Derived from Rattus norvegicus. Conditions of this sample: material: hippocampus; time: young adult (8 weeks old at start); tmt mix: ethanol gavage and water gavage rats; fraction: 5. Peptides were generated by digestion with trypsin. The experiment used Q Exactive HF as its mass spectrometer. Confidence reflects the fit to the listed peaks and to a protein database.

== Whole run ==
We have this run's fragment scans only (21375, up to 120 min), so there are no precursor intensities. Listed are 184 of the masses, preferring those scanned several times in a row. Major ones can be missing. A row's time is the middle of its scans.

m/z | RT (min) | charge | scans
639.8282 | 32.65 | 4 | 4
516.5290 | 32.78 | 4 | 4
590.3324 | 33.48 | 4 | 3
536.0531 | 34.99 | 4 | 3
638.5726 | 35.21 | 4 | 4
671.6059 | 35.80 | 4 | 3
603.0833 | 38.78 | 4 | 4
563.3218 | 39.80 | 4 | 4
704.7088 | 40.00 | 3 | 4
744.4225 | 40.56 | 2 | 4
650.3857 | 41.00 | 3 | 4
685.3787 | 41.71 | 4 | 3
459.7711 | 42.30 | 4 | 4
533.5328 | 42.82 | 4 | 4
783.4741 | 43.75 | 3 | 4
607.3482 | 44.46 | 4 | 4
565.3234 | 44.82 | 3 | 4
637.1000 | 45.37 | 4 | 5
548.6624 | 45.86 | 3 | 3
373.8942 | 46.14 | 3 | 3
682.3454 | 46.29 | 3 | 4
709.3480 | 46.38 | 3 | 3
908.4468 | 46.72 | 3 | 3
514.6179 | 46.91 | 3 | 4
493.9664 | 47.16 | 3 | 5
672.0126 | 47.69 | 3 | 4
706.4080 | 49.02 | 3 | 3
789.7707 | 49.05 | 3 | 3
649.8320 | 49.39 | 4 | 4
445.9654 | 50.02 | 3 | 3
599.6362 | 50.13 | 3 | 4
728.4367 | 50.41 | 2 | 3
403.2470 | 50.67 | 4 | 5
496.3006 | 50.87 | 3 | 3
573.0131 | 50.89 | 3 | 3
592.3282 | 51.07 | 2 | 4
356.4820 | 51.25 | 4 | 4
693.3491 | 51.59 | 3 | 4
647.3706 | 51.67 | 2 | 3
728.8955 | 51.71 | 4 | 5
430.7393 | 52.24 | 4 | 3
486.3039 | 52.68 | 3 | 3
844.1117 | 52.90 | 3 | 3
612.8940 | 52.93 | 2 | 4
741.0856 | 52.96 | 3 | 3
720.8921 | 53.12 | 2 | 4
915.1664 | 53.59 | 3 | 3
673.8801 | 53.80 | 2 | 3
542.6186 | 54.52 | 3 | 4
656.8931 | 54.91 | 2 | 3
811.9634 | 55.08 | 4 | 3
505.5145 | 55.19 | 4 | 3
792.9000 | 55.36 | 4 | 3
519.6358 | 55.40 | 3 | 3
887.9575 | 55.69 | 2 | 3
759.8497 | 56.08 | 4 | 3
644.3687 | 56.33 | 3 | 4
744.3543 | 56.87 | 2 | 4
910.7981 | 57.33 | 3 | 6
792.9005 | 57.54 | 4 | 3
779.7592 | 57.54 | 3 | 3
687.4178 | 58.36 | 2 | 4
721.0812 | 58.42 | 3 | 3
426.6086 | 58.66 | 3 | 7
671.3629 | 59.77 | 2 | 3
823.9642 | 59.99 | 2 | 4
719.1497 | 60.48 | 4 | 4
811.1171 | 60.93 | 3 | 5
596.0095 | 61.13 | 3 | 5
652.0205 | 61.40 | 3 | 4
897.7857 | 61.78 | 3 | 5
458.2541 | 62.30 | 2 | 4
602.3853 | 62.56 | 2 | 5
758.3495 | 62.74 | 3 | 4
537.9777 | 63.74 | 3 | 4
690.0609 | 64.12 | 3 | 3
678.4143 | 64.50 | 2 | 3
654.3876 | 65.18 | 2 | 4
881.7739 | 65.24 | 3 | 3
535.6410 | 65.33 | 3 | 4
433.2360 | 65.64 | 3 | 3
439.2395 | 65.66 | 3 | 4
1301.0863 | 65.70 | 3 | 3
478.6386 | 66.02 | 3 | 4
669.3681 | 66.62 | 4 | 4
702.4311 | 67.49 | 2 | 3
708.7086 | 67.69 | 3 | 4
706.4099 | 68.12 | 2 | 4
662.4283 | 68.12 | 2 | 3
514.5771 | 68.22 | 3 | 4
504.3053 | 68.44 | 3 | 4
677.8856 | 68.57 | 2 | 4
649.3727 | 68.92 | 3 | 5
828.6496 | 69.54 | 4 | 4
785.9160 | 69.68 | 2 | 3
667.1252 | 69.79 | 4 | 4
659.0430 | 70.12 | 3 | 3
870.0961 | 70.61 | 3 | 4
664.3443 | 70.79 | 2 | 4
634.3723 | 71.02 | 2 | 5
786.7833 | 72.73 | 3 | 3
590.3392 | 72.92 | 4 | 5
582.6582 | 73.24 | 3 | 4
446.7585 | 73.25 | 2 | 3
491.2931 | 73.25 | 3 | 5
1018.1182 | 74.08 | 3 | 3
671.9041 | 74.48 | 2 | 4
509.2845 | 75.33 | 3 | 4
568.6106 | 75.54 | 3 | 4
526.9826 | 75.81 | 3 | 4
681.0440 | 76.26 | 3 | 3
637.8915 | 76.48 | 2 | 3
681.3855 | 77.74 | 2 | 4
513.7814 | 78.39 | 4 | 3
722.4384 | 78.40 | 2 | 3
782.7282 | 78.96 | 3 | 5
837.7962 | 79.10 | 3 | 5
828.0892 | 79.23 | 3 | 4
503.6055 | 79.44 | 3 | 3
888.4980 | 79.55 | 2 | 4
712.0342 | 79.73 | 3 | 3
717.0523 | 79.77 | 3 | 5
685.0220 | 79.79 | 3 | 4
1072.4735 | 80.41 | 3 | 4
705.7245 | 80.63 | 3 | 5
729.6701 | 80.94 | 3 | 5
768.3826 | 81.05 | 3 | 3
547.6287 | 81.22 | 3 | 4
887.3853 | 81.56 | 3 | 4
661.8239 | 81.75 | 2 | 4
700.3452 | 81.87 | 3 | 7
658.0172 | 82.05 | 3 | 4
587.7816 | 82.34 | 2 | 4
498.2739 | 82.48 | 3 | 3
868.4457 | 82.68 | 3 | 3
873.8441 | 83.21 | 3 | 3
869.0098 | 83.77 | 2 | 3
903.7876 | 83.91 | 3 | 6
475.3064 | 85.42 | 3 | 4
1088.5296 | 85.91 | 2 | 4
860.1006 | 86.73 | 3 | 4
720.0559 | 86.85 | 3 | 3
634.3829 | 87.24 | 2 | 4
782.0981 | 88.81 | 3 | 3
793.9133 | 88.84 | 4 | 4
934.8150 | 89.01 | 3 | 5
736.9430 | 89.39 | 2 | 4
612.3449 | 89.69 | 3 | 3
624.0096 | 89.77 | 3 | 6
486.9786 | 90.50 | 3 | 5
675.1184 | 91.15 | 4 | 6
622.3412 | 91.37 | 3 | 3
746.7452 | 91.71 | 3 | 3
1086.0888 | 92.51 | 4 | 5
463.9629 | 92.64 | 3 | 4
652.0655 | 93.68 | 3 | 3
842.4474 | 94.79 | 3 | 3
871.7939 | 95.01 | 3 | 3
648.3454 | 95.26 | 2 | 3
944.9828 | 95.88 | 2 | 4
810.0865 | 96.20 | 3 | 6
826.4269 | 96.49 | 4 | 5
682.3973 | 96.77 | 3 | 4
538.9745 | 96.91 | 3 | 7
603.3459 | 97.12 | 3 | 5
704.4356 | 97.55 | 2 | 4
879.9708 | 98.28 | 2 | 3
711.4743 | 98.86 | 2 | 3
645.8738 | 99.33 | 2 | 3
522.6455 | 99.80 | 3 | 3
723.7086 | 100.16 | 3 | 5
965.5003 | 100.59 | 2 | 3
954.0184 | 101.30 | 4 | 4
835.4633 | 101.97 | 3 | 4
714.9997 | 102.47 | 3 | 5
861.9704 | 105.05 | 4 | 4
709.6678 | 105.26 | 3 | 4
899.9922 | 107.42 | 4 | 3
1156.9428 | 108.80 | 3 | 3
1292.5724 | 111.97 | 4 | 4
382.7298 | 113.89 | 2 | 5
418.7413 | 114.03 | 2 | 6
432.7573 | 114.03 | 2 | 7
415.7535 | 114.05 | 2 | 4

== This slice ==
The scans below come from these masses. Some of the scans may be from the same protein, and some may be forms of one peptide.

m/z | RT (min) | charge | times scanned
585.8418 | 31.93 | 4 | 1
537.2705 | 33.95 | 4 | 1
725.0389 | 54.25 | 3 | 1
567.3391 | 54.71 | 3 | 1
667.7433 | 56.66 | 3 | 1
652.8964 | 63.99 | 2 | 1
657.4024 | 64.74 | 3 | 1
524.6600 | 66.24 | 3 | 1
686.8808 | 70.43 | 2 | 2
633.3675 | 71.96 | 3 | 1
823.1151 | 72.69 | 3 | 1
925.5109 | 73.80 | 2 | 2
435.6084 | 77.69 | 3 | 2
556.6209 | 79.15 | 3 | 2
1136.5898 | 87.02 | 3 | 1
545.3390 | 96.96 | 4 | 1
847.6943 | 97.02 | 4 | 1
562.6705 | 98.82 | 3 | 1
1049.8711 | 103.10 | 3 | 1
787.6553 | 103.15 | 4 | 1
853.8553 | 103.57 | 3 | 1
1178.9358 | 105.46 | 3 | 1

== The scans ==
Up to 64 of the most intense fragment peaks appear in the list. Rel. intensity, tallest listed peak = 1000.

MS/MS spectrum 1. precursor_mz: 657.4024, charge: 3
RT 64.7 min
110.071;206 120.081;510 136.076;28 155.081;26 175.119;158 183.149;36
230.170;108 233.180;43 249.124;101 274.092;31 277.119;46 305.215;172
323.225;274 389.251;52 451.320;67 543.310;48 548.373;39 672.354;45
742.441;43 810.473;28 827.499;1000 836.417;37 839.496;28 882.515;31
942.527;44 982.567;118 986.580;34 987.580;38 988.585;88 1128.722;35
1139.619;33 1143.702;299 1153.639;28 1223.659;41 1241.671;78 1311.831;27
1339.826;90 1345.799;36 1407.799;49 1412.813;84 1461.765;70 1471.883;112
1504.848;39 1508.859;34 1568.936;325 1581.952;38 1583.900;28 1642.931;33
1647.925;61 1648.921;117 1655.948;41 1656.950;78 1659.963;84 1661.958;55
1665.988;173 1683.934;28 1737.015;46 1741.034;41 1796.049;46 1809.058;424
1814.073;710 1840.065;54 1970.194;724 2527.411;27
Sequence: (tmtpro)-PPPK(tmtpro)DPVIETIR
Match confidence: 0.99
Competing matches: nothing close
From: Alpha-1-inhibitor 3 (A1i3, P14046) (or a close relative)
Assignments: y7 = 827.499; prec = 1970.194; y11 = 1568.936; b5 = 1143.702; cleaved tag = 305.215; y1 = 175.119; y10 = 1471.883; b7 = 1339.826; y3 = 389.251; y8 = 942.527; PPK(tmtpro)D internal = 742.441; b9 = 1581.952; PPK(tmtpro)DP internal = 839.496; y7-NH3 = 810.473; a7 = 1311.831

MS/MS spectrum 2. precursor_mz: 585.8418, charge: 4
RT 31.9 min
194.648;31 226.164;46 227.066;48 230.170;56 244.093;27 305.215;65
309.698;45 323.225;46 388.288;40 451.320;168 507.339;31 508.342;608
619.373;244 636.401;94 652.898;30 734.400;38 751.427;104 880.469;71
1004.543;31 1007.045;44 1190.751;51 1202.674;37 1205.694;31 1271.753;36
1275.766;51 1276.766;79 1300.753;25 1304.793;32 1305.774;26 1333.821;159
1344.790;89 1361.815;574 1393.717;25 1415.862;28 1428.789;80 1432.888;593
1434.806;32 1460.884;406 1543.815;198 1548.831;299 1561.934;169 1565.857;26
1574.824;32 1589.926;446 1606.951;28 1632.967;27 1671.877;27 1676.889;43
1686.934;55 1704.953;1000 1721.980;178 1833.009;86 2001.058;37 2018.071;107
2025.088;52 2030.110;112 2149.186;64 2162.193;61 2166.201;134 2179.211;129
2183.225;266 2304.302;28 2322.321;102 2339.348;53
Sequence: (tmtpro)-K(tmtpro)RPAENGVEDQGK(tmtpro)
Match confidence: 0.99
Competing matches: nothing close
From: Ribosome production factor 2 homolog (Rpf2, A0A8I5ZMX0)
Assignments: b10 = 1704.953; y2 = 508.342; a8 = 1432.888; b7 = 1361.815; b9 = 1589.926; b8 = 1460.884; y3-NH3 = 619.373; a9 = 1561.934; y1 = 451.320; a7 = 1333.821; y4 = 751.427; y3 = 636.401; b7-NH3 = 1344.790; b11 = 1833.009; y5 = 880.469; cleaved tag = 305.215; b10-H2O = 1686.934; b5 = 1190.751; y1^2+ = 226.164; y4-NH3 = 734.400; b6 = 1304.793; b6^2+ = 652.898; EN internal = 244.093

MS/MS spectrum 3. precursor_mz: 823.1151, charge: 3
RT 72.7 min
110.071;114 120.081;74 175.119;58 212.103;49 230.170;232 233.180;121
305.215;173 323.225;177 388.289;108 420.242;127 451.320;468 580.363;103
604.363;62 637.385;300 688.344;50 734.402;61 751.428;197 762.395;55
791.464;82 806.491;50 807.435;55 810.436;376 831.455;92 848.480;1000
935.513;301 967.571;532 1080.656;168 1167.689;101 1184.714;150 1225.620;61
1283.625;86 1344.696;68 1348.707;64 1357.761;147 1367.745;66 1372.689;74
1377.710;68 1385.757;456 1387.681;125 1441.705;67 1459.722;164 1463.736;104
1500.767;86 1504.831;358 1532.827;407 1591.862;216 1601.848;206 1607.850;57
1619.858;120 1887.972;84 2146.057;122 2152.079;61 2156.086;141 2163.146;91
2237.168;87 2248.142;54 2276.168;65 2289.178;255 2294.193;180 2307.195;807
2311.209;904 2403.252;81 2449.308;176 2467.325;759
Sequence: (tmtpro)-DK(tmtpro)DISW(diox)FSPNGEK(tmtpro)
Match confidence: 0.90
Competing matches: nothing close
From: Neural cell adhesion molecule 1 (Ncam1, P13596)
Assignments: y5 = 848.480; prec = 2467.325; b3 = 967.571; y1 = 451.320; b6 = 1385.757; b7 = 1532.827; b8^2+ = 810.436; a7 = 1504.831; y6 = 935.513; y3 = 637.385; a8 = 1591.862; b8-H2O = 1601.848; y4 = 751.428; cleaved tag = 305.215; b4 = 1080.656; a6 = 1357.761; b1 = 420.242; y9 = 1387.681; b8 = 1619.858; y2 = 580.363; b5 = 1167.689; y5-NH3 = 831.455; y10 = 1500.767; y8-NH3 = 1283.625; b11 = 1887.972; F immonium = 120.081; b6-H2O = 1367.745; y4-NH3 = 734.402; PN internal = 212.103

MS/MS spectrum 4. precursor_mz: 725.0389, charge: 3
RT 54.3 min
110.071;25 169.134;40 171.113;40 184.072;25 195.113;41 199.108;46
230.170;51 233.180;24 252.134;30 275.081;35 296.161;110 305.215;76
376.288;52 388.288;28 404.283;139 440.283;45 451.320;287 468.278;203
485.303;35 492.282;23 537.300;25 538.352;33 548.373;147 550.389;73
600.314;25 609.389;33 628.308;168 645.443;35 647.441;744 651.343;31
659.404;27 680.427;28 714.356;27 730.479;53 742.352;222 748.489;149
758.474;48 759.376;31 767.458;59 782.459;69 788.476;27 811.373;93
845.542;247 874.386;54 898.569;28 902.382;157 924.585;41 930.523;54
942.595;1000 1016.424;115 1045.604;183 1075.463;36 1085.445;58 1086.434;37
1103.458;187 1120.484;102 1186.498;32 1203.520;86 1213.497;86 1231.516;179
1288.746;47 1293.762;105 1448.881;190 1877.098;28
Sequence: (tmtpro)-YC(cam)NC(cam)NSQPPTPVK(tmtpro)
Match confidence: 0.99
Competing matches: nothing close
From: Phosphofurin acidic cluster sorting protein 2 (Pacs2, D3ZJG4)
Assignments: y6 = 942.595; y3 = 647.441; y1 = 451.320; y5 = 845.542; b3 = 742.352; b1 = 468.278; b6 = 1103.458; b7 = 1231.516; b2 = 628.308; b4 = 902.382; y4 = 748.489; b5 = 1016.424; PPT internal = 296.161; a7 = 1203.520; b7-H2O = 1213.497; cleaved tag = 305.215; y2 = 550.389; b6-H2O = 1085.445; a4 = 874.386; y4-H2O = 730.479; PT internal = 199.108; a1 = 440.283; y6-H2O = 924.585; PP internal = 195.113; PT-CO internal = 171.113; b6-NH3 = 1086.434; a6 = 1075.463; C(cam)N internal = 275.081; a3 = 714.356; a2 = 600.314; PPTPV internal = 492.282

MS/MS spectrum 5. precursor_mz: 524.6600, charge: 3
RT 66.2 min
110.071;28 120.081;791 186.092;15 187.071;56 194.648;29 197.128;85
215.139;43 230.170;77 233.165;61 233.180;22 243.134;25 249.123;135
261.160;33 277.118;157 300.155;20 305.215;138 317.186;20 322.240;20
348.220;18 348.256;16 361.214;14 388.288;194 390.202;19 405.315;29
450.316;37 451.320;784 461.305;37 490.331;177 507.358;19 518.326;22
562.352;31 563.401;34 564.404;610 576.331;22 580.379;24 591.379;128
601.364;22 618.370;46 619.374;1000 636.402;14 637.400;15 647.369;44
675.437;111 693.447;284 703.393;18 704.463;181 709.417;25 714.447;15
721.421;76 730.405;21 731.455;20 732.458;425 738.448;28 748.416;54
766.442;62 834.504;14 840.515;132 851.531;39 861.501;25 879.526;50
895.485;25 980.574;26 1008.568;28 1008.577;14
Sequence: K(tmtpro)GEIFELK(tmtpro)
Match confidence: 0.90
Competing matches: nothing close
From: AP-2 complex subunit beta (Ap2b1, P62944) (or a close relative)
Assignments: b3 = 619.374; F immonium = 120.081; y1 = 451.320; y2 = 564.404; b4 = 732.458; y3 = 693.447; a4 = 704.463; b2 = 490.331; FE internal = 277.118; cleaved tag = 305.215; FE-CO internal = 249.123; y4 = 840.515; a3 = 591.379; y3-H2O = 675.437; IF-CO internal = 233.165; GE internal = 187.071; b5 = 879.526; EI-CO internal = 215.139; a5 = 851.531; IF internal = 261.160; a1 = 405.315; b6 = 1008.568; a6 = 980.574; EI internal = 243.134; b3-H2O = 601.364; GEI internal = 300.155; EIF internal = 390.202; b4-H2O = 714.447

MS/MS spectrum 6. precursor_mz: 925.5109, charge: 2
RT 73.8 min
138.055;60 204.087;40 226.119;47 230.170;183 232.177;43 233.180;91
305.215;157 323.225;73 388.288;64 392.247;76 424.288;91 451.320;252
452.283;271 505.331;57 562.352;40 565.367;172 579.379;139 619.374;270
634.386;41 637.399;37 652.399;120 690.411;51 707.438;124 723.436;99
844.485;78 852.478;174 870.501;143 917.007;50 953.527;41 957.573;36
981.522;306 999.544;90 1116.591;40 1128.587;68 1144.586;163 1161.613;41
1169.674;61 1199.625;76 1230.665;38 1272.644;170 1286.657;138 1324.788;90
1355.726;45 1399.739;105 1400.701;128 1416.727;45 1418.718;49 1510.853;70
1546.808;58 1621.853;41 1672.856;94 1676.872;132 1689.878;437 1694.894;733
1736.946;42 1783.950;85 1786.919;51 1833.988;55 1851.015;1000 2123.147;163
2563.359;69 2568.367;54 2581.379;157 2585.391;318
Sequence: unknown

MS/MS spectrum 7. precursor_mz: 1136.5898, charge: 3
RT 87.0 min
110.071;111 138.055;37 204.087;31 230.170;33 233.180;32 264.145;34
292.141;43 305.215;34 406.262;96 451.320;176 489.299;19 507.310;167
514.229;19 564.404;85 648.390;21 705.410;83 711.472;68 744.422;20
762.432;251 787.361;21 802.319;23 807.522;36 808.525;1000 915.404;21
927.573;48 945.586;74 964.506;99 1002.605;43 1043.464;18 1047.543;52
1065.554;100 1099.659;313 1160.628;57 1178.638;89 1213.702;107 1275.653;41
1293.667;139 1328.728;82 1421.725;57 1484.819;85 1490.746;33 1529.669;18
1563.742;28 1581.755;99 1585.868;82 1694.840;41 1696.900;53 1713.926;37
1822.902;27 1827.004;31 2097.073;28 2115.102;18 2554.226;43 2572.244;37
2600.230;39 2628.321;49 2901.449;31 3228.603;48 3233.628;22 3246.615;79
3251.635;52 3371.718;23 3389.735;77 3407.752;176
Sequence: (tmtpro)-TTPTGW(ox)TLDQC(cam)IQTGVDNPGHPFIK(tmtpro)
Match confidence: 0.90
Competing matches: nothing close
From: Creatine kinase U-type, mitochondrial (Ckmt1, P25809)
Assignments: y4 = 808.525; y7 = 1099.659; b5 = 762.432; y1 = 451.320; prec = 3407.752; b2 = 507.310; b9 = 1293.667; H immonium = 110.071; y8 = 1213.702; b7 = 1065.554; b6 = 964.506; b11 = 1581.755; b1 = 406.262; b8 = 1178.638; y11 = 1484.819; y2 = 564.404; b4 = 705.410; y9 = 1328.728; y12 = 1585.868; y5 = 945.586; y3 = 711.472; b8-H2O = 1160.628; b10 = 1421.725; y13-NH3 = 1696.900; b7-H2O = 1047.543; y20-H2O = 2628.321; y6 = 1002.605; PGH internal = 292.141; b9-H2O = 1275.653; b12 = 1694.840; b21 = 2600.230; y13 = 1713.926; a21 = 2572.244; cleaved tag = 305.215; y23 = 2901.449; y14 = 1827.004; b11-H2O = 1563.742; y16-H2O = 2097.073; b13 = 1822.902; b5-H2O = 744.422; b2-H2O = 489.299; y16 = 2115.102

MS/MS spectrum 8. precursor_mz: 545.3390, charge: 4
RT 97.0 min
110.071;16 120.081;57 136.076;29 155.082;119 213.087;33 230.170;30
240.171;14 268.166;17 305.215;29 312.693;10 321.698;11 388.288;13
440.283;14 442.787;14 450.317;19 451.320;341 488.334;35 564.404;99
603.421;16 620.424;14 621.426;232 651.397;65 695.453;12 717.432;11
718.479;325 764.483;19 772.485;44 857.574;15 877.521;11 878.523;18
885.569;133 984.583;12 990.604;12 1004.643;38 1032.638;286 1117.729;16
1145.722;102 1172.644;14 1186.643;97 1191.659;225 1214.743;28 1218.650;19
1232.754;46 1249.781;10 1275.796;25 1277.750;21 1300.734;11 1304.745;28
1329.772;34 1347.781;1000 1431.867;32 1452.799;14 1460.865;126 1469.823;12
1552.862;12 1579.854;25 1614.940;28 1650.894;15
Sequence: (tmtpro)-AGPFSRLLSARPGLK(tmtpro)
Match confidence: 0.85
Competing matches: (tmtpro)-HIK(tmtpro)DRSNPGIK(tmtpro) as its M+1 isotope, probability 0.10
From: Creatine kinase U-type, mitochondrial (Ckmt1, P25809)
Assignments (top candidate): y1 = 451.320; y4 = 718.479; y3 = 621.426; b11 = 1460.865; y2 = 564.404; F immonium = 120.081; cleaved tag = 305.215; b13 = 1614.940; PGL internal = 268.166

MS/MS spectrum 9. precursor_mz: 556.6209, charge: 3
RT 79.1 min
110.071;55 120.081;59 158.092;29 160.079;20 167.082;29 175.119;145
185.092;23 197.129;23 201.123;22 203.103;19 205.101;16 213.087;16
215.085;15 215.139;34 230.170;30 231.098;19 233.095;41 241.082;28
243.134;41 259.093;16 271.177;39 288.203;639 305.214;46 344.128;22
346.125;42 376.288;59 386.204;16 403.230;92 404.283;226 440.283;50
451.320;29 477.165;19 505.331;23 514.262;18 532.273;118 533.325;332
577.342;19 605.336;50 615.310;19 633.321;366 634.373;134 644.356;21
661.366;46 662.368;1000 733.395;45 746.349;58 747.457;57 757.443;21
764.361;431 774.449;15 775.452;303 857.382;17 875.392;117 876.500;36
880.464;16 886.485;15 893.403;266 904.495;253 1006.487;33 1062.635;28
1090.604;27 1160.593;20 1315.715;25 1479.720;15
Sequence: (tmtpro)-VEELEMTEDIR
Match confidence: 0.99
Competing matches: nothing close
From: Golgi apparatus protein 1 (Glg1, Q62638)
Assignments: b3 = 662.368; y2 = 288.203; y6 = 764.361; y5 = 633.321; b2 = 533.325; b4 = 775.452; y7 = 893.403; b5 = 904.495; b1 = 404.283; y1 = 175.119; a3 = 634.373; y4 = 532.273; y7-H2O = 875.392; y3 = 403.230; a1 = 376.288; y6-H2O = 746.349; a4 = 747.457; cleaved tag = 305.214; TED internal = 346.125; MT internal = 233.095; EL internal = 243.134; y2-NH3 = 271.177; a5 = 876.500; EL-CO internal = 215.139; y8 = 1006.487; y1-NH3 = 158.092; EE-H2O internal = 241.082; a2 = 505.331; b4-H2O = 757.443; b3-H2O = 644.356; MTED internal = 477.165; TE-CO internal = 203.103; TE internal = 231.098; y5-H2O = 615.310; y4-H2O = 514.262; EE internal = 259.093; MT-CO internal = 205.101; TE-H2O internal = 213.087; y3-NH3 = 386.204; b5-H2O = 886.485; MT-H2O internal = 215.085

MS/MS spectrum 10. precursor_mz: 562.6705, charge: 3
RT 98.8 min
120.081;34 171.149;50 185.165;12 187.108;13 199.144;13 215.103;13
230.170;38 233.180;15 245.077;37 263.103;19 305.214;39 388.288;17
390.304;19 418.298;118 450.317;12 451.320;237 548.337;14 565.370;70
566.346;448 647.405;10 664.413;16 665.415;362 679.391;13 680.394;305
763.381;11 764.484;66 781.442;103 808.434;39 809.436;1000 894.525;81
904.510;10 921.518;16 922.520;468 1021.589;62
Sequence: (tmtpro)-LFDELVVDK(tmtpro)
Match confidence: 0.99
Competing matches: nothing close
From: Alpha-1-inhibitor 3 (A1i3, P14046) (or a close relative)
Assignments: b4 = 809.436; b5 = 922.520; y2 = 566.346; y3 = 665.415; b3 = 680.394; y1 = 451.320; b1 = 418.298; a4 = 781.442; a5 = 894.525; b2 = 565.370; y4 = 764.484; b6 = 1021.589; VV-CO internal = 171.149; cleaved tag = 305.214; DE internal = 245.077; F immonium = 120.081; a1 = 390.304; FD internal = 263.103; y2-H2O = 548.337; VV internal = 199.144; VD-CO internal = 187.108; VD internal = 215.103; y3-H2O = 647.405; b5-H2O = 904.510

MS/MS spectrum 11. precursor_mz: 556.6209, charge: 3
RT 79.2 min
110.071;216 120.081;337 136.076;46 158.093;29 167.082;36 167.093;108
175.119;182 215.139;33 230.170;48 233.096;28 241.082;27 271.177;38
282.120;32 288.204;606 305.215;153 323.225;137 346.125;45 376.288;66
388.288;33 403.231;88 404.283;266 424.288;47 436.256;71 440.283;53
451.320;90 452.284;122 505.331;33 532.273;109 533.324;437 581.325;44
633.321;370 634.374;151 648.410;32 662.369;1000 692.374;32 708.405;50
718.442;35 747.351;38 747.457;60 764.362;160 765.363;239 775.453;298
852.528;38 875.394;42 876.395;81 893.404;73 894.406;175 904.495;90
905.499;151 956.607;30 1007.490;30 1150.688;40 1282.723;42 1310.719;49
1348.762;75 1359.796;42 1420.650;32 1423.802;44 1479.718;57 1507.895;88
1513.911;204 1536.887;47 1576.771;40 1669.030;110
The same precursor as scan 9 and at about the same time. The peaks in common include that scan's b5, y1, y2, y3, y4, y5, y6 and y7.
Sequence: (tmtpro)-VEELEMTEDIR
Match confidence: 0.99
Competing matches: nothing close
From: Golgi apparatus protein 1 (Glg1, Q62638)
Assignments: b3 = 662.369; y2 = 288.204; b2 = 533.324; y5 = 633.321; b4 = 775.453; b1 = 404.283; y1 = 175.119; y6 = 764.362; cleaved tag = 305.215; a3 = 634.374; y4 = 532.273; b5 = 904.495; y3 = 403.231; y7 = 893.404; a1 = 376.288; a4 = 747.457; TED internal = 346.125; y7-H2O = 875.394; y2-NH3 = 271.177; a2 = 505.331; y1-NH3 = 158.093; MT internal = 233.096

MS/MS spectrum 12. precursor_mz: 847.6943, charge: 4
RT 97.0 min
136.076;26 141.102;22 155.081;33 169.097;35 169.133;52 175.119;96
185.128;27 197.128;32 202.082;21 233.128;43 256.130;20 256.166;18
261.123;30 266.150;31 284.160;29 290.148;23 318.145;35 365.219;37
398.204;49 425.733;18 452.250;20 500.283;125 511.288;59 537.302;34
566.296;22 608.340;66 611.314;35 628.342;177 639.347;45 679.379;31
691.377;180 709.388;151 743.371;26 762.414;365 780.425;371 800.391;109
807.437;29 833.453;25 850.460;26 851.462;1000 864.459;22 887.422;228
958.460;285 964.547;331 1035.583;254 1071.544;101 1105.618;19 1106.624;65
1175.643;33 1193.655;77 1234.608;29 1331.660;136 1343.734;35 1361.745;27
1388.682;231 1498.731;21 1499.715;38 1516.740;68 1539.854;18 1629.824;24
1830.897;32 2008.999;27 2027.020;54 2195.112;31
Sequence: (tmtpro)-TMATAALAASPAPVSNLQGPYLASGDQPLDR
Match confidence: 0.99
Competing matches: nothing close
From: Voltage-dependent L-type calcium channel subunit beta-1 (Cacnb1, A0A0G2K4U4)
Assignments: b6 = 851.462; b5 = 780.425; b5-H2O = 762.414; b7 = 964.547; y9 = 958.460; b8 = 1035.583; y13 = 1388.682; y8 = 887.422; b4-H2O = 691.377; y5 = 628.342; b4 = 709.388; y12 = 1331.660; y4 = 500.283; y7 = 800.391; y10 = 1071.544; y1 = 175.119; b10 = 1193.655; y14 = 1516.740; b3 = 608.340; b9 = 1106.624; PVSNL internal = 511.288; y19 = 2027.020; PV-CO internal = 169.133; PVSN internal = 398.204; PVSNLQ internal = 639.347; PY-CO internal = 233.128; y14-NH3 = 1499.715; PAPV internal = 365.219; GPY internal = 318.145; y5-NH3 = 611.314; PA internal = 169.097; b12-H2O = 1343.734; b2 = 537.302; b10-H2O = 1175.643; GP internal = 155.081; PV internal = 197.128; y17 = 1830.897; y21 = 2195.112; PAP internal = 266.150; PY internal = 261.123; PVS internal = 284.160; y11 = 1234.608; b12 = 1361.745; AL internal = 185.128; y19-H2O = 2008.999; y6 = 743.371; Y immonium = 136.076; b6-H2O = 833.453; y15 = 1629.824; y2 = 290.148; PA-CO internal = 141.102; PAPVSN internal = 566.296; y14-H2O = 1498.731; SN internal = 202.082; PAPVS internal = 452.250; ASP internal = 256.130; b14-H2O = 1539.854; AAL internal = 256.166

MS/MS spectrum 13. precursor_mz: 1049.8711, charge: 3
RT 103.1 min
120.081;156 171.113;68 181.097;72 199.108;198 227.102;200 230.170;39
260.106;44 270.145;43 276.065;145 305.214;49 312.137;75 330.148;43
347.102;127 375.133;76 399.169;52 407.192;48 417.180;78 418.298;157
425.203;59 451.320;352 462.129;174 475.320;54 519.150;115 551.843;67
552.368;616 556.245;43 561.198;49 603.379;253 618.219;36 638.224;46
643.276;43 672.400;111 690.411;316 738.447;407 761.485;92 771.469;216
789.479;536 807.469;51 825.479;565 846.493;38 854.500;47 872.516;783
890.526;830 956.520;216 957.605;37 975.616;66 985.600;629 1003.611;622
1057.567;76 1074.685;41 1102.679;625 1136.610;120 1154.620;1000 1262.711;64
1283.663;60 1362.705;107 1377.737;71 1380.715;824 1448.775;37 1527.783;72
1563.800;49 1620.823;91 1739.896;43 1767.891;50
Sequence: (tmtpro)-LGQSVTLVC(cam)DADGFPEPTMSWTK(tmtpro)
Match confidence: 0.99
Competing matches: nothing close
From: Neural cell adhesion molecule 1 (Ncam1, P13596)
Assignments: y7 = 1154.620; b6 = 890.526; y9 = 1380.715; b6-H2O = 872.516; b7-H2O = 985.600; b8 = 1102.679; b7 = 1003.611; y2 = 552.368; y4 = 825.479; b5 = 789.479; y3 = 738.447; y1 = 451.320; b4 = 690.411; b3 = 603.379; y5 = 956.520; b5-H2O = 771.469; PE internal = 227.102; PT internal = 199.108; C(cam)DAD internal = 462.129; b1 = 418.298; F immonium = 120.081; C(cam)D internal = 276.065; C(cam)DA internal = 347.102; y7-H2O = 1136.610; b4-H2O = 672.400; y9-H2O = 1362.705; a5 = 761.485; b13 = 1620.823; DGFP internal = 417.180; y6 = 1057.567; VC(cam)D internal = 375.133; PTM-H2O internal = 312.137; PT-H2O internal = 181.097; y10 = 1527.783; b10 = 1377.737; PT-CO internal = 171.113; a7 = 975.616; b9 = 1262.711; y8 = 1283.663; PEPT internal = 425.203; b2 = 475.320; y4-H2O = 807.469; b14 = 1767.891; b12 = 1563.800; cleaved tag = 305.214; VC(cam) internal = 260.106; PTM internal = 330.148; PEPTM internal = 556.245; a14 = 1739.896; PEPTMS internal = 643.276; a8 = 1074.685; b11 = 1448.775

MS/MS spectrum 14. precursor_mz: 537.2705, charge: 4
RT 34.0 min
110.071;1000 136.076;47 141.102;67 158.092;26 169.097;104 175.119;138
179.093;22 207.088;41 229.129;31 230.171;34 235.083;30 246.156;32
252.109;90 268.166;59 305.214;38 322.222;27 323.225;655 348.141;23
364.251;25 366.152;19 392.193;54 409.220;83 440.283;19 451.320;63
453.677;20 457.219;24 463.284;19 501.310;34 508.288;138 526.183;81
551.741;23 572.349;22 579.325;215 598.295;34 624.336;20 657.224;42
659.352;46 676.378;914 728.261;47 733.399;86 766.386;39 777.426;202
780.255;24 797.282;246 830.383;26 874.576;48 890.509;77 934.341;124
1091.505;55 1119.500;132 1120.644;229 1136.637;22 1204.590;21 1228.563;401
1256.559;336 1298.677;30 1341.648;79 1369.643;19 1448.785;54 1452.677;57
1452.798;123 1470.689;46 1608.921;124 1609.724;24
Sequence: (tmtpro)-HNNC(cam)MASHLTPAVYAR
Match confidence: 0.99
Competing matches: nothing close
From: Creatine kinase U-type, mitochondrial (Ckmt1, P25809)
Assignments: H immonium = 110.071; y6 = 676.378; a8 = 1228.563; b8 = 1256.559; y5 = 579.325; y7 = 777.426; y4 = 508.288; y1 = 175.119; b7 = 1119.500; PA internal = 169.097; y3 = 409.220; a9 = 1341.648; y8 = 890.509; PA-CO internal = 141.102; PAV internal = 268.166; b10-H2O = 1452.677; a7 = 1091.505; y3-NH3 = 392.193; Y immonium = 136.076; b10 = 1470.689; y6-NH3 = 659.352; cleaved tag = 305.214; y2 = 246.156; y2-NH3 = 229.129; y12-H2O = 1298.677; b4 = 830.383; y1-NH3 = 158.092; b9^3+ = 457.219; b7-NH3^2+ = 551.741; b9 = 1369.643

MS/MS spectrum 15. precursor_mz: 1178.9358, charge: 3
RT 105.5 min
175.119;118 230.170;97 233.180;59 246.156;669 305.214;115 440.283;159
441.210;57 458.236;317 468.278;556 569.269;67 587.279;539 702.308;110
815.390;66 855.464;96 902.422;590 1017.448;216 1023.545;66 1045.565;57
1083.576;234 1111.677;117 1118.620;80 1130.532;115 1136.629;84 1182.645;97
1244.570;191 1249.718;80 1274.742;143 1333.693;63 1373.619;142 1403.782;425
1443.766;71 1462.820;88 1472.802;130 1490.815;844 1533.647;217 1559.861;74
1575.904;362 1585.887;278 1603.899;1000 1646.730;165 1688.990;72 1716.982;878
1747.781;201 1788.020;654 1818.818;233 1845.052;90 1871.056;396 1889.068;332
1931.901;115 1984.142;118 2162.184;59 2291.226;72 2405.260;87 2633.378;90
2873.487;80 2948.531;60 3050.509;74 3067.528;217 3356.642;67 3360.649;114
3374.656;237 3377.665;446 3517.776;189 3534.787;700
Sequence: (tmtpro)-YPNK(tmtpro)YESIIATLC(cam)ENLDSLDEPDAR
Match confidence: 0.99
Competing matches: nothing close
From: AP-2 complex subunit beta (Ap2b1, P62944)
Assignments: b8 = 1603.899; b9 = 1716.982; b7 = 1490.815; prec = 3534.787; y2 = 246.156; b10 = 1788.020; y8 = 902.422; b1 = 468.278; y5 = 587.279; b6 = 1403.782; b11-H2O = 1871.056; a8 = 1575.904; b11 = 1889.068; y4 = 458.236; b8-H2O = 1585.887; y16 = 1818.818; y13 = 1533.647; y24 = 3067.528; y9 = 1017.448; y15 = 1747.781; y11 = 1244.570; y14 = 1646.730; a1 = 440.283; b5 = 1274.742; y12 = 1373.619; b7-H2O = 1472.802; y1 = 175.119; b12-H2O = 1984.142; b4 = 1111.677; y10 = 1130.532; y17 = 1931.901; cleaved tag = 305.214; y6 = 702.308; b17 = 2633.378; a7 = 1462.820; b15 = 2405.260; y24-NH3 = 3050.509; a9 = 1688.990; b14 = 2291.226; y5-H2O = 569.269; PNK(tmtpro)YES internal = 1023.545; y7 = 815.390; b20 = 2948.531; b13 = 2162.184; y4-NH3 = 441.210

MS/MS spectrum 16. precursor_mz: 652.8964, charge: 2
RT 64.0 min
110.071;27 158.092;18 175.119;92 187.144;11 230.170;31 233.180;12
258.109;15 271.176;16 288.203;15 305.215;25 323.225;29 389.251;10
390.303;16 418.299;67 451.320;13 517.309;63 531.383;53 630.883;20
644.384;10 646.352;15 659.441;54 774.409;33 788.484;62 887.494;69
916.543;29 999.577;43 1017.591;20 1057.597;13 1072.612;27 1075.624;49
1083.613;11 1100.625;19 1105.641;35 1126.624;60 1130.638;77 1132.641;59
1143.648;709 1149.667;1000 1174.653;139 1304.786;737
Sequence: (tmtpro)-LLQEQTLR
Match confidence: 0.99
Competing matches: nothing close
From: Voltage-dependent L-type calcium channel subunit beta-1 (Cacnb1, A0A0G2K4U4)
Assignments: prec = 1304.786; y1 = 175.119; y7 = 887.494; b1 = 418.299; y4 = 517.309; b4 = 788.484; b3 = 659.441; b2 = 531.383; b6-H2O = 999.577; y6 = 774.409; b5 = 916.543; cleaved tag = 305.215; b6 = 1017.591; y1-NH3 = 158.092; y2-NH3 = 271.176; a1 = 390.303; y2 = 288.203; y5 = 646.352; y3 = 389.251; prec-NH3^2+ = 644.384

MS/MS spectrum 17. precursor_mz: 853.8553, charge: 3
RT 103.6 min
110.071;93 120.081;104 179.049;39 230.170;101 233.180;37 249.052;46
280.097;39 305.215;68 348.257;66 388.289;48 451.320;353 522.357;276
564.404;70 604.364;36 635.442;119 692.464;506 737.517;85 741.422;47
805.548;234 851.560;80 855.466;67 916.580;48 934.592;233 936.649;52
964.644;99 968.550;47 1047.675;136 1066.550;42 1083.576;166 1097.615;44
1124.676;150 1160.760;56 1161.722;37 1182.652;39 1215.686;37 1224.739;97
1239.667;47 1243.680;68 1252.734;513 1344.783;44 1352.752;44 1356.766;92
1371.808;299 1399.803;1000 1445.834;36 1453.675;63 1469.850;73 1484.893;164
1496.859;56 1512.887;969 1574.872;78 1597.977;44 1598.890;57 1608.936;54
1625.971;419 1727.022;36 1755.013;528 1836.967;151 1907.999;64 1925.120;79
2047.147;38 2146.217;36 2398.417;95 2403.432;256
Sequence: (tmtpro)-K(tmtpro)NIC(cam)QFLIEIGLAK(tmtpro)
Match confidence: 0.99
Competing matches: nothing close
From: Eukaryotic translation initiation factor 1 (Eif1, A0ABK0KVZ2)
Assignments: b6 = 1399.803; b7 = 1512.887; b9 = 1755.013; b5 = 1252.734; y4 = 692.464; b8 = 1625.971; y1 = 451.320; a6 = 1371.808; y2 = 522.357; y5 = 805.548; y6 = 934.592; a7 = 1484.893; b4 = 1124.676; y7 = 1047.675; y3 = 635.442; F immonium = 120.081; b3 = 964.644; a5 = 1224.739; b1 = 737.517; b2 = 851.560; b11 = 1925.120; cleaved tag = 305.215; y8 = 1160.760; b8-NH3 = 1608.936; a3 = 936.649; y6-H2O = 916.580; a8 = 1597.977; a9 = 1727.022

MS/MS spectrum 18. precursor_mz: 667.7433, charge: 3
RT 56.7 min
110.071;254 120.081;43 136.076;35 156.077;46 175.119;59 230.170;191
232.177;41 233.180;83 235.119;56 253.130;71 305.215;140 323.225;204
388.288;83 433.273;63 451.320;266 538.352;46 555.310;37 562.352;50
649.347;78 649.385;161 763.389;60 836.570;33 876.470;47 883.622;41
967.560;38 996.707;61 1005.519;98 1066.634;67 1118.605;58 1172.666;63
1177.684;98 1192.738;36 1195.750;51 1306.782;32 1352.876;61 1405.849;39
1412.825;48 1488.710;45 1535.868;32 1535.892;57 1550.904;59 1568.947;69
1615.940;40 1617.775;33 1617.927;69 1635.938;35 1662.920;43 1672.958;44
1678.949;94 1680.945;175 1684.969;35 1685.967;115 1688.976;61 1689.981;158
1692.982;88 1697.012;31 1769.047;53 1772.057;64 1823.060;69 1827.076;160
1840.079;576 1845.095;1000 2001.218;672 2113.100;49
Sequence: (tmtpro)-QTDNLELK(tmtpro)K(tmtpro)
Match confidence: 0.90
Competing matches: nothing close
From: AP-2 complex subunit beta (Ap2b1, P62944) (or a close relative)
Assignments: prec = 2001.218; y1 = 451.320; cleaved tag = 305.215; b6 = 1005.519; b3 = 649.347; y8 = 1568.947; b1 = 433.273; y6 = 1352.876; y3 = 996.707; b4 = 763.389; b8 = 1550.904; b7 = 1118.605; b5 = 876.470; y2 = 883.622

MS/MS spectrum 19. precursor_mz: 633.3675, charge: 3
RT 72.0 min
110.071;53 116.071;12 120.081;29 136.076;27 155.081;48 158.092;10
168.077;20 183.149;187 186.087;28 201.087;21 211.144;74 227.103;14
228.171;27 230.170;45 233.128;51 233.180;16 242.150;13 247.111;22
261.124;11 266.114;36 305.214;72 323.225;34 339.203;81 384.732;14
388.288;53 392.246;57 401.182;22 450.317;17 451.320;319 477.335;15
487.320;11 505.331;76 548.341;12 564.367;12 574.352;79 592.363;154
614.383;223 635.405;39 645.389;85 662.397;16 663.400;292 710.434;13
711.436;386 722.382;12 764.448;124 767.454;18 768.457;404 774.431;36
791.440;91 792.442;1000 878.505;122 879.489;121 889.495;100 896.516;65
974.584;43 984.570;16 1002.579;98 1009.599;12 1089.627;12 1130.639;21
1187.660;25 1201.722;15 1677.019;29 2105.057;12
Sequence: (tmtpro)-SLSAEPIQGPYK(tmtpro)
Match confidence: 0.99
Competing matches: nothing close
From: Alpha-1-inhibitor 3 (A1i3, P14046) (or a close relative)
Assignments: b5 = 792.442; y4 = 768.457; y3 = 711.436; y1 = 451.320; b4 = 663.400; y2 = 614.383; PI-CO internal = 183.149; b3 = 592.363; a5 = 764.448; y5-NH3 = 879.489; b6 = 889.495; b7 = 1002.579; b4-H2O = 645.389; PIQ internal = 339.203; b3-H2O = 574.352; b2 = 505.331; PI internal = 211.144; cleaved tag = 305.214; y5 = 896.516; b1 = 392.246; PY-CO internal = 233.128; GP internal = 155.081; a7 = 974.584; a4 = 635.405; b5-H2O = 774.431; QG internal = 186.087; Y immonium = 136.076; b9 = 1187.660; AE internal = 201.087; b8 = 1130.639; b7-H2O = 984.570; a2 = 477.335; EP internal = 227.103; y4^2+ = 384.732; IQ internal = 242.150; y6 = 1009.599; y7-NH3 = 1089.627; a3 = 564.367; PY internal = 261.124; b2-H2O = 487.320; QG-CO internal = 158.092

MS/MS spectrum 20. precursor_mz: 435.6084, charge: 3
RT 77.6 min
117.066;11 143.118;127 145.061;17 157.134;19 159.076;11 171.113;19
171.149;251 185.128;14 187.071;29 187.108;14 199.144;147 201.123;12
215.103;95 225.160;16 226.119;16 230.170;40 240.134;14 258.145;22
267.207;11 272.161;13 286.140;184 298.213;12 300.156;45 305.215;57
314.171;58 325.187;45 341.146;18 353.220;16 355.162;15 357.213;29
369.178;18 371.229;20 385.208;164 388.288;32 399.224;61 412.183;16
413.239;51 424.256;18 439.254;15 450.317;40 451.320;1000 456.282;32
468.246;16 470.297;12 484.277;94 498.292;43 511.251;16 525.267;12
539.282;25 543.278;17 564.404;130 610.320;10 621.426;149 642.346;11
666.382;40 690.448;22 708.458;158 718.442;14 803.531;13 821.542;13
Sequence: VVVDALSGLK(tmtpro)
Match confidence: 0.99
Competing matches: nothing close
From: Creatine kinase U-type, mitochondrial (Ckmt1, P25809)
Assignments: y1 = 451.320; a2 = 171.149; VDA internal = 286.140; VVDA internal = 385.208; y4 = 708.458; y3 = 621.426; b2 = 199.144; y2 = 564.404; GL-CO internal = 143.118; VD internal = 215.103; b5 = 484.277; VDAL internal = 399.224; VVD internal = 314.171; cleaved tag = 305.215; b4 = 413.239; DAL internal = 300.156; b7-H2O = 666.382; a5 = 456.282; DA internal = 187.071; y4-H2O = 690.448; LSG internal = 258.145; LSGL internal = 371.229; AL-CO internal = 157.134; GL internal = 171.113; SG internal = 145.061; AL internal = 185.128; LSG-H2O internal = 240.134; VD-CO internal = 187.108; y5 = 821.542; ALS internal = 272.161; y5-H2O = 803.531; b3 = 298.213; LS internal = 201.123; SG-CO internal = 117.066; DA-CO internal = 159.076

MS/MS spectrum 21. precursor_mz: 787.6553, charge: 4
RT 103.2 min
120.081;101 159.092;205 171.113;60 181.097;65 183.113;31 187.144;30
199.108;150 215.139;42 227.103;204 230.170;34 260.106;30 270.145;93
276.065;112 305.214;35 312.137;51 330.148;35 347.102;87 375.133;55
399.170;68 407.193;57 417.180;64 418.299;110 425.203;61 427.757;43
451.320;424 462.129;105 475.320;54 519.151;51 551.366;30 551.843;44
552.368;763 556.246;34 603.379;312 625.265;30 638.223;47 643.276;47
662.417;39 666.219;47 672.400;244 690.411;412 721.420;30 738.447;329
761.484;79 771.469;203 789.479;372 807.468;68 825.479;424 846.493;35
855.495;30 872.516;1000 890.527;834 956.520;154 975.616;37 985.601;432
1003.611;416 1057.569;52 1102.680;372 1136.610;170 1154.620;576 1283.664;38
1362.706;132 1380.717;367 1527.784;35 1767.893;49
Same neutral mass as scan 13, at another charge and at about the same time. The peaks in common include scan 13's y3, y4, y5, y6, y7, y8, y9 and y10.
Sequence: (tmtpro)-LGQSVTLVC(cam)DADGFPEPTMSWTK(tmtpro)
Match confidence: 0.99
Competing matches: nothing close
From: Neural cell adhesion molecule 1 (Ncam1, P13596)
Assignments: b6-H2O = 872.516; b6 = 890.527; y2 = 552.368; y7 = 1154.620; b7-H2O = 985.601; y1 = 451.320; y4 = 825.479; b7 = 1003.611; b4 = 690.411; b5 = 789.479; b8 = 1102.680; y9 = 1380.717; y3 = 738.447; b3 = 603.379; b4-H2O = 672.400; W immonium = 159.092; PE internal = 227.103; b5-H2O = 771.469; y7-H2O = 1136.610; y5 = 956.520; PT internal = 199.108; y9-H2O = 1362.706; C(cam)D internal = 276.065; b1 = 418.299; C(cam)DAD internal = 462.129; F immonium = 120.081; C(cam)DA internal = 347.102; a5 = 761.484; y4-H2O = 807.468; PT-H2O internal = 181.097; DGFP internal = 417.180; PEPT internal = 425.203; PT-CO internal = 171.113; VC(cam)D internal = 375.133; b2 = 475.320; y6 = 1057.569; PTM-H2O internal = 312.137; b14 = 1767.893; PEPTMS internal = 643.276; TL internal = 215.139; a4 = 662.417; y8 = 1283.664; a7 = 975.616; cleaved tag = 305.214; PTM internal = 330.148; y10 = 1527.784; PEPTM internal = 556.246; VC(cam) internal = 260.106; y3-NH3 = 721.420; TL-CO internal = 187.144

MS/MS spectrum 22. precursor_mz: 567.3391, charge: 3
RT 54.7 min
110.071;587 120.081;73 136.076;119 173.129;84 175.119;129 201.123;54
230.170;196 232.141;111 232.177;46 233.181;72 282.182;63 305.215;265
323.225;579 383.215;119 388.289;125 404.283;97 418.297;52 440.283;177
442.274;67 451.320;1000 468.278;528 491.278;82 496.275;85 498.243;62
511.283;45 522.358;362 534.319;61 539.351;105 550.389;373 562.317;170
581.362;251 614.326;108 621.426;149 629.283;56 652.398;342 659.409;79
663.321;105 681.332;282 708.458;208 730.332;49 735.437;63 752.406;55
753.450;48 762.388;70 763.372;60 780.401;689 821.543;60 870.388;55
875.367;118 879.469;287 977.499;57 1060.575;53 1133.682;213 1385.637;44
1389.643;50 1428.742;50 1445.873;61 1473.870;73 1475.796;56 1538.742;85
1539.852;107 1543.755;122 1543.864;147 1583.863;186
Sequence: LSHANSAVVLSAVK(tmtpro)
Match confidence: 0.99
Competing matches: nothing close
From: AP-2 complex subunit beta (Ap2b1, P62944) (or a close relative)
Assignments: y1 = 451.320; b8 = 780.401; H immonium = 110.071; y2 = 550.389; b9 = 879.469; b7 = 681.332; cleaved tag = 305.215; y4 = 708.458; y3 = 621.426; b7-H2O = 663.321; a2 = 173.129; b8-H2O = 762.388; b8-NH3 = 763.372; y5 = 821.543; a8 = 752.406; b2 = 201.123

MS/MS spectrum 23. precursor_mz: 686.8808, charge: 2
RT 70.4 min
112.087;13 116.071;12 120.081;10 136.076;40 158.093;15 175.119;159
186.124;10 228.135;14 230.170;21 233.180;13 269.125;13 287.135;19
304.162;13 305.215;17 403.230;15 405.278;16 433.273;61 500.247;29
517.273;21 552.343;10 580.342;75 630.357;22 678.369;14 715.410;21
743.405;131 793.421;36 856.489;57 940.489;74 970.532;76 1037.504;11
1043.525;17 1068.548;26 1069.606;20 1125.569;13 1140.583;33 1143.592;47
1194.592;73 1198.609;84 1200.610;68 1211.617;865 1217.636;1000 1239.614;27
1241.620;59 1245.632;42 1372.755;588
Sequence: (tmtpro)-QFYINVER
Match confidence: 0.99
Competing matches: nothing close
From: Eukaryotic initiation factor 4A-II (Eif4a2, Q5RKI1)
Assignments: prec = 1372.755; y1 = 175.119; b3 = 743.405; b5 = 970.532; b2 = 580.342; y7 = 940.489; b1 = 433.273; b4 = 856.489; Y immonium = 136.076; y6 = 793.421; y4-NH3 = 500.247; y5 = 630.357; a3 = 715.410; y4 = 517.273; b6 = 1069.606; y2-NH3 = 287.135; cleaved tag = 305.215; a1 = 405.278; y1-NH3 = 158.093; y3 = 403.230; prec-NH3^2+ = 678.369; y2 = 304.162; R-NH3 immonium = 112.087; a2 = 552.343; F immonium = 120.081

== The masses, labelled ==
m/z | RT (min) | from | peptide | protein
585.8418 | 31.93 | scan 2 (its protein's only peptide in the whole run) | (tmtpro)-K(tmtpro)RPAENGVEDQGK(tmtpro) | Rpf2 (rests on one peptide)
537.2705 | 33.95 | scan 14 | (tmtpro)-HNNC(cam)MASHLTPAVYAR | Ckmt1
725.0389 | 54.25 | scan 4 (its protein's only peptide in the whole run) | (tmtpro)-YC(cam)NC(cam)NSQPPTPVK(tmtpro) | Pacs2 (rests on one peptide)
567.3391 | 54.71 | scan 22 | LSHANSAVVLSAVK(tmtpro) | Ap2b1 (or a close relative)
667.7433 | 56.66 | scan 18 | (tmtpro)-QTDNLELK(tmtpro)K(tmtpro) | Ap2b1 (or a close relative)
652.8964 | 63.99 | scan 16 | (tmtpro)-LLQEQTLR | Cacnb1
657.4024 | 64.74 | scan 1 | (tmtpro)-PPPK(tmtpro)DPVIETIR | A1i3 (or a close relative)
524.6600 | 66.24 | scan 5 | K(tmtpro)GEIFELK(tmtpro) | Ap2b1 (or a close relative)
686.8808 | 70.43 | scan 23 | (tmtpro)-QFYINVER | Eif4a2
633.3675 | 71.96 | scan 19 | (tmtpro)-SLSAEPIQGPYK(tmtpro) | A1i3 (or a close relative)
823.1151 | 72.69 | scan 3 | (tmtpro)-DK(tmtpro)DISW(diox)FSPNGEK(tmtpro) | Ncam1
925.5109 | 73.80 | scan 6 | no label | -
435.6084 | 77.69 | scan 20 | VVVDALSGLK(tmtpro) | Ckmt1
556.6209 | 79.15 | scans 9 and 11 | (tmtpro)-VEELEMTEDIR | Glg1
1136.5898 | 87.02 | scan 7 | (tmtpro)-TTPTGW(ox)TLDQC(cam)IQTGVDNPGHPFIK(tmtpro) | Ckmt1
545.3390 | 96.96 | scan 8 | (tmtpro)-AGPFSRLLSARPGLK(tmtpro) | Ckmt1
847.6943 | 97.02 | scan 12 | (tmtpro)-TMATAALAASPAPVSNLQGPYLASGDQPLDR | Cacnb1
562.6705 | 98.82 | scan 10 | (tmtpro)-LFDELVVDK(tmtpro) | A1i3 (or a close relative)
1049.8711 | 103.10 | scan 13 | (tmtpro)-LGQSVTLVC(cam)DADGFPEPTMSWTK(tmtpro) | Ncam1
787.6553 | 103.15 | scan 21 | (tmtpro)-LGQSVTLVC(cam)DADGFPEPTMSWTK(tmtpro) | Ncam1
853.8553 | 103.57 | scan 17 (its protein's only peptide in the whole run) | (tmtpro)-K(tmtpro)NIC(cam)QFLIEIGLAK(tmtpro) | Eif1 (rests on one peptide)
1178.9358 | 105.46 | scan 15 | (tmtpro)-YPNK(tmtpro)YESIIATLC(cam)ENLDSLDEPDAR | Ap2b1

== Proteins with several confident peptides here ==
- Scans 1, 10 and 19: 3 peptides of Alpha-1-inhibitor 3 (A1i3, P14046). These scans cover residues 73-81, 193-204 and 724-735 of its 1477 residues. Each could also come from a close relative.
- Scans 3, 13 and 21: 2 peptides of Neural cell adhesion molecule 1 (Ncam1, P13596). These scans cover residues 49-61 and 227-249 of its 858 residues.
- Scans 5, 15, 18 and 22: 4 peptides of AP-2 complex subunit beta (Ap2b1, P62944). These scans cover residues 12-19, 59-67, 248-261 and 421-445 of its 937 residues. 3 of the peptides could also come from a close relative.
- Scans 7, 8, 14 and 20: 4 peptides of Creatine kinase U-type, mitochondrial (Ckmt1, P25809). These scans cover residues 2-16, 60-75, 80-104 and 191-200 of its 418 residues.
- Scans 12 and 16: 2 peptides of Voltage-dependent L-type calcium channel subunit beta-1 (Cacnb1, A0A0G2K4U4). These scans cover residues 170-177 and 472-502 of its 642 residues.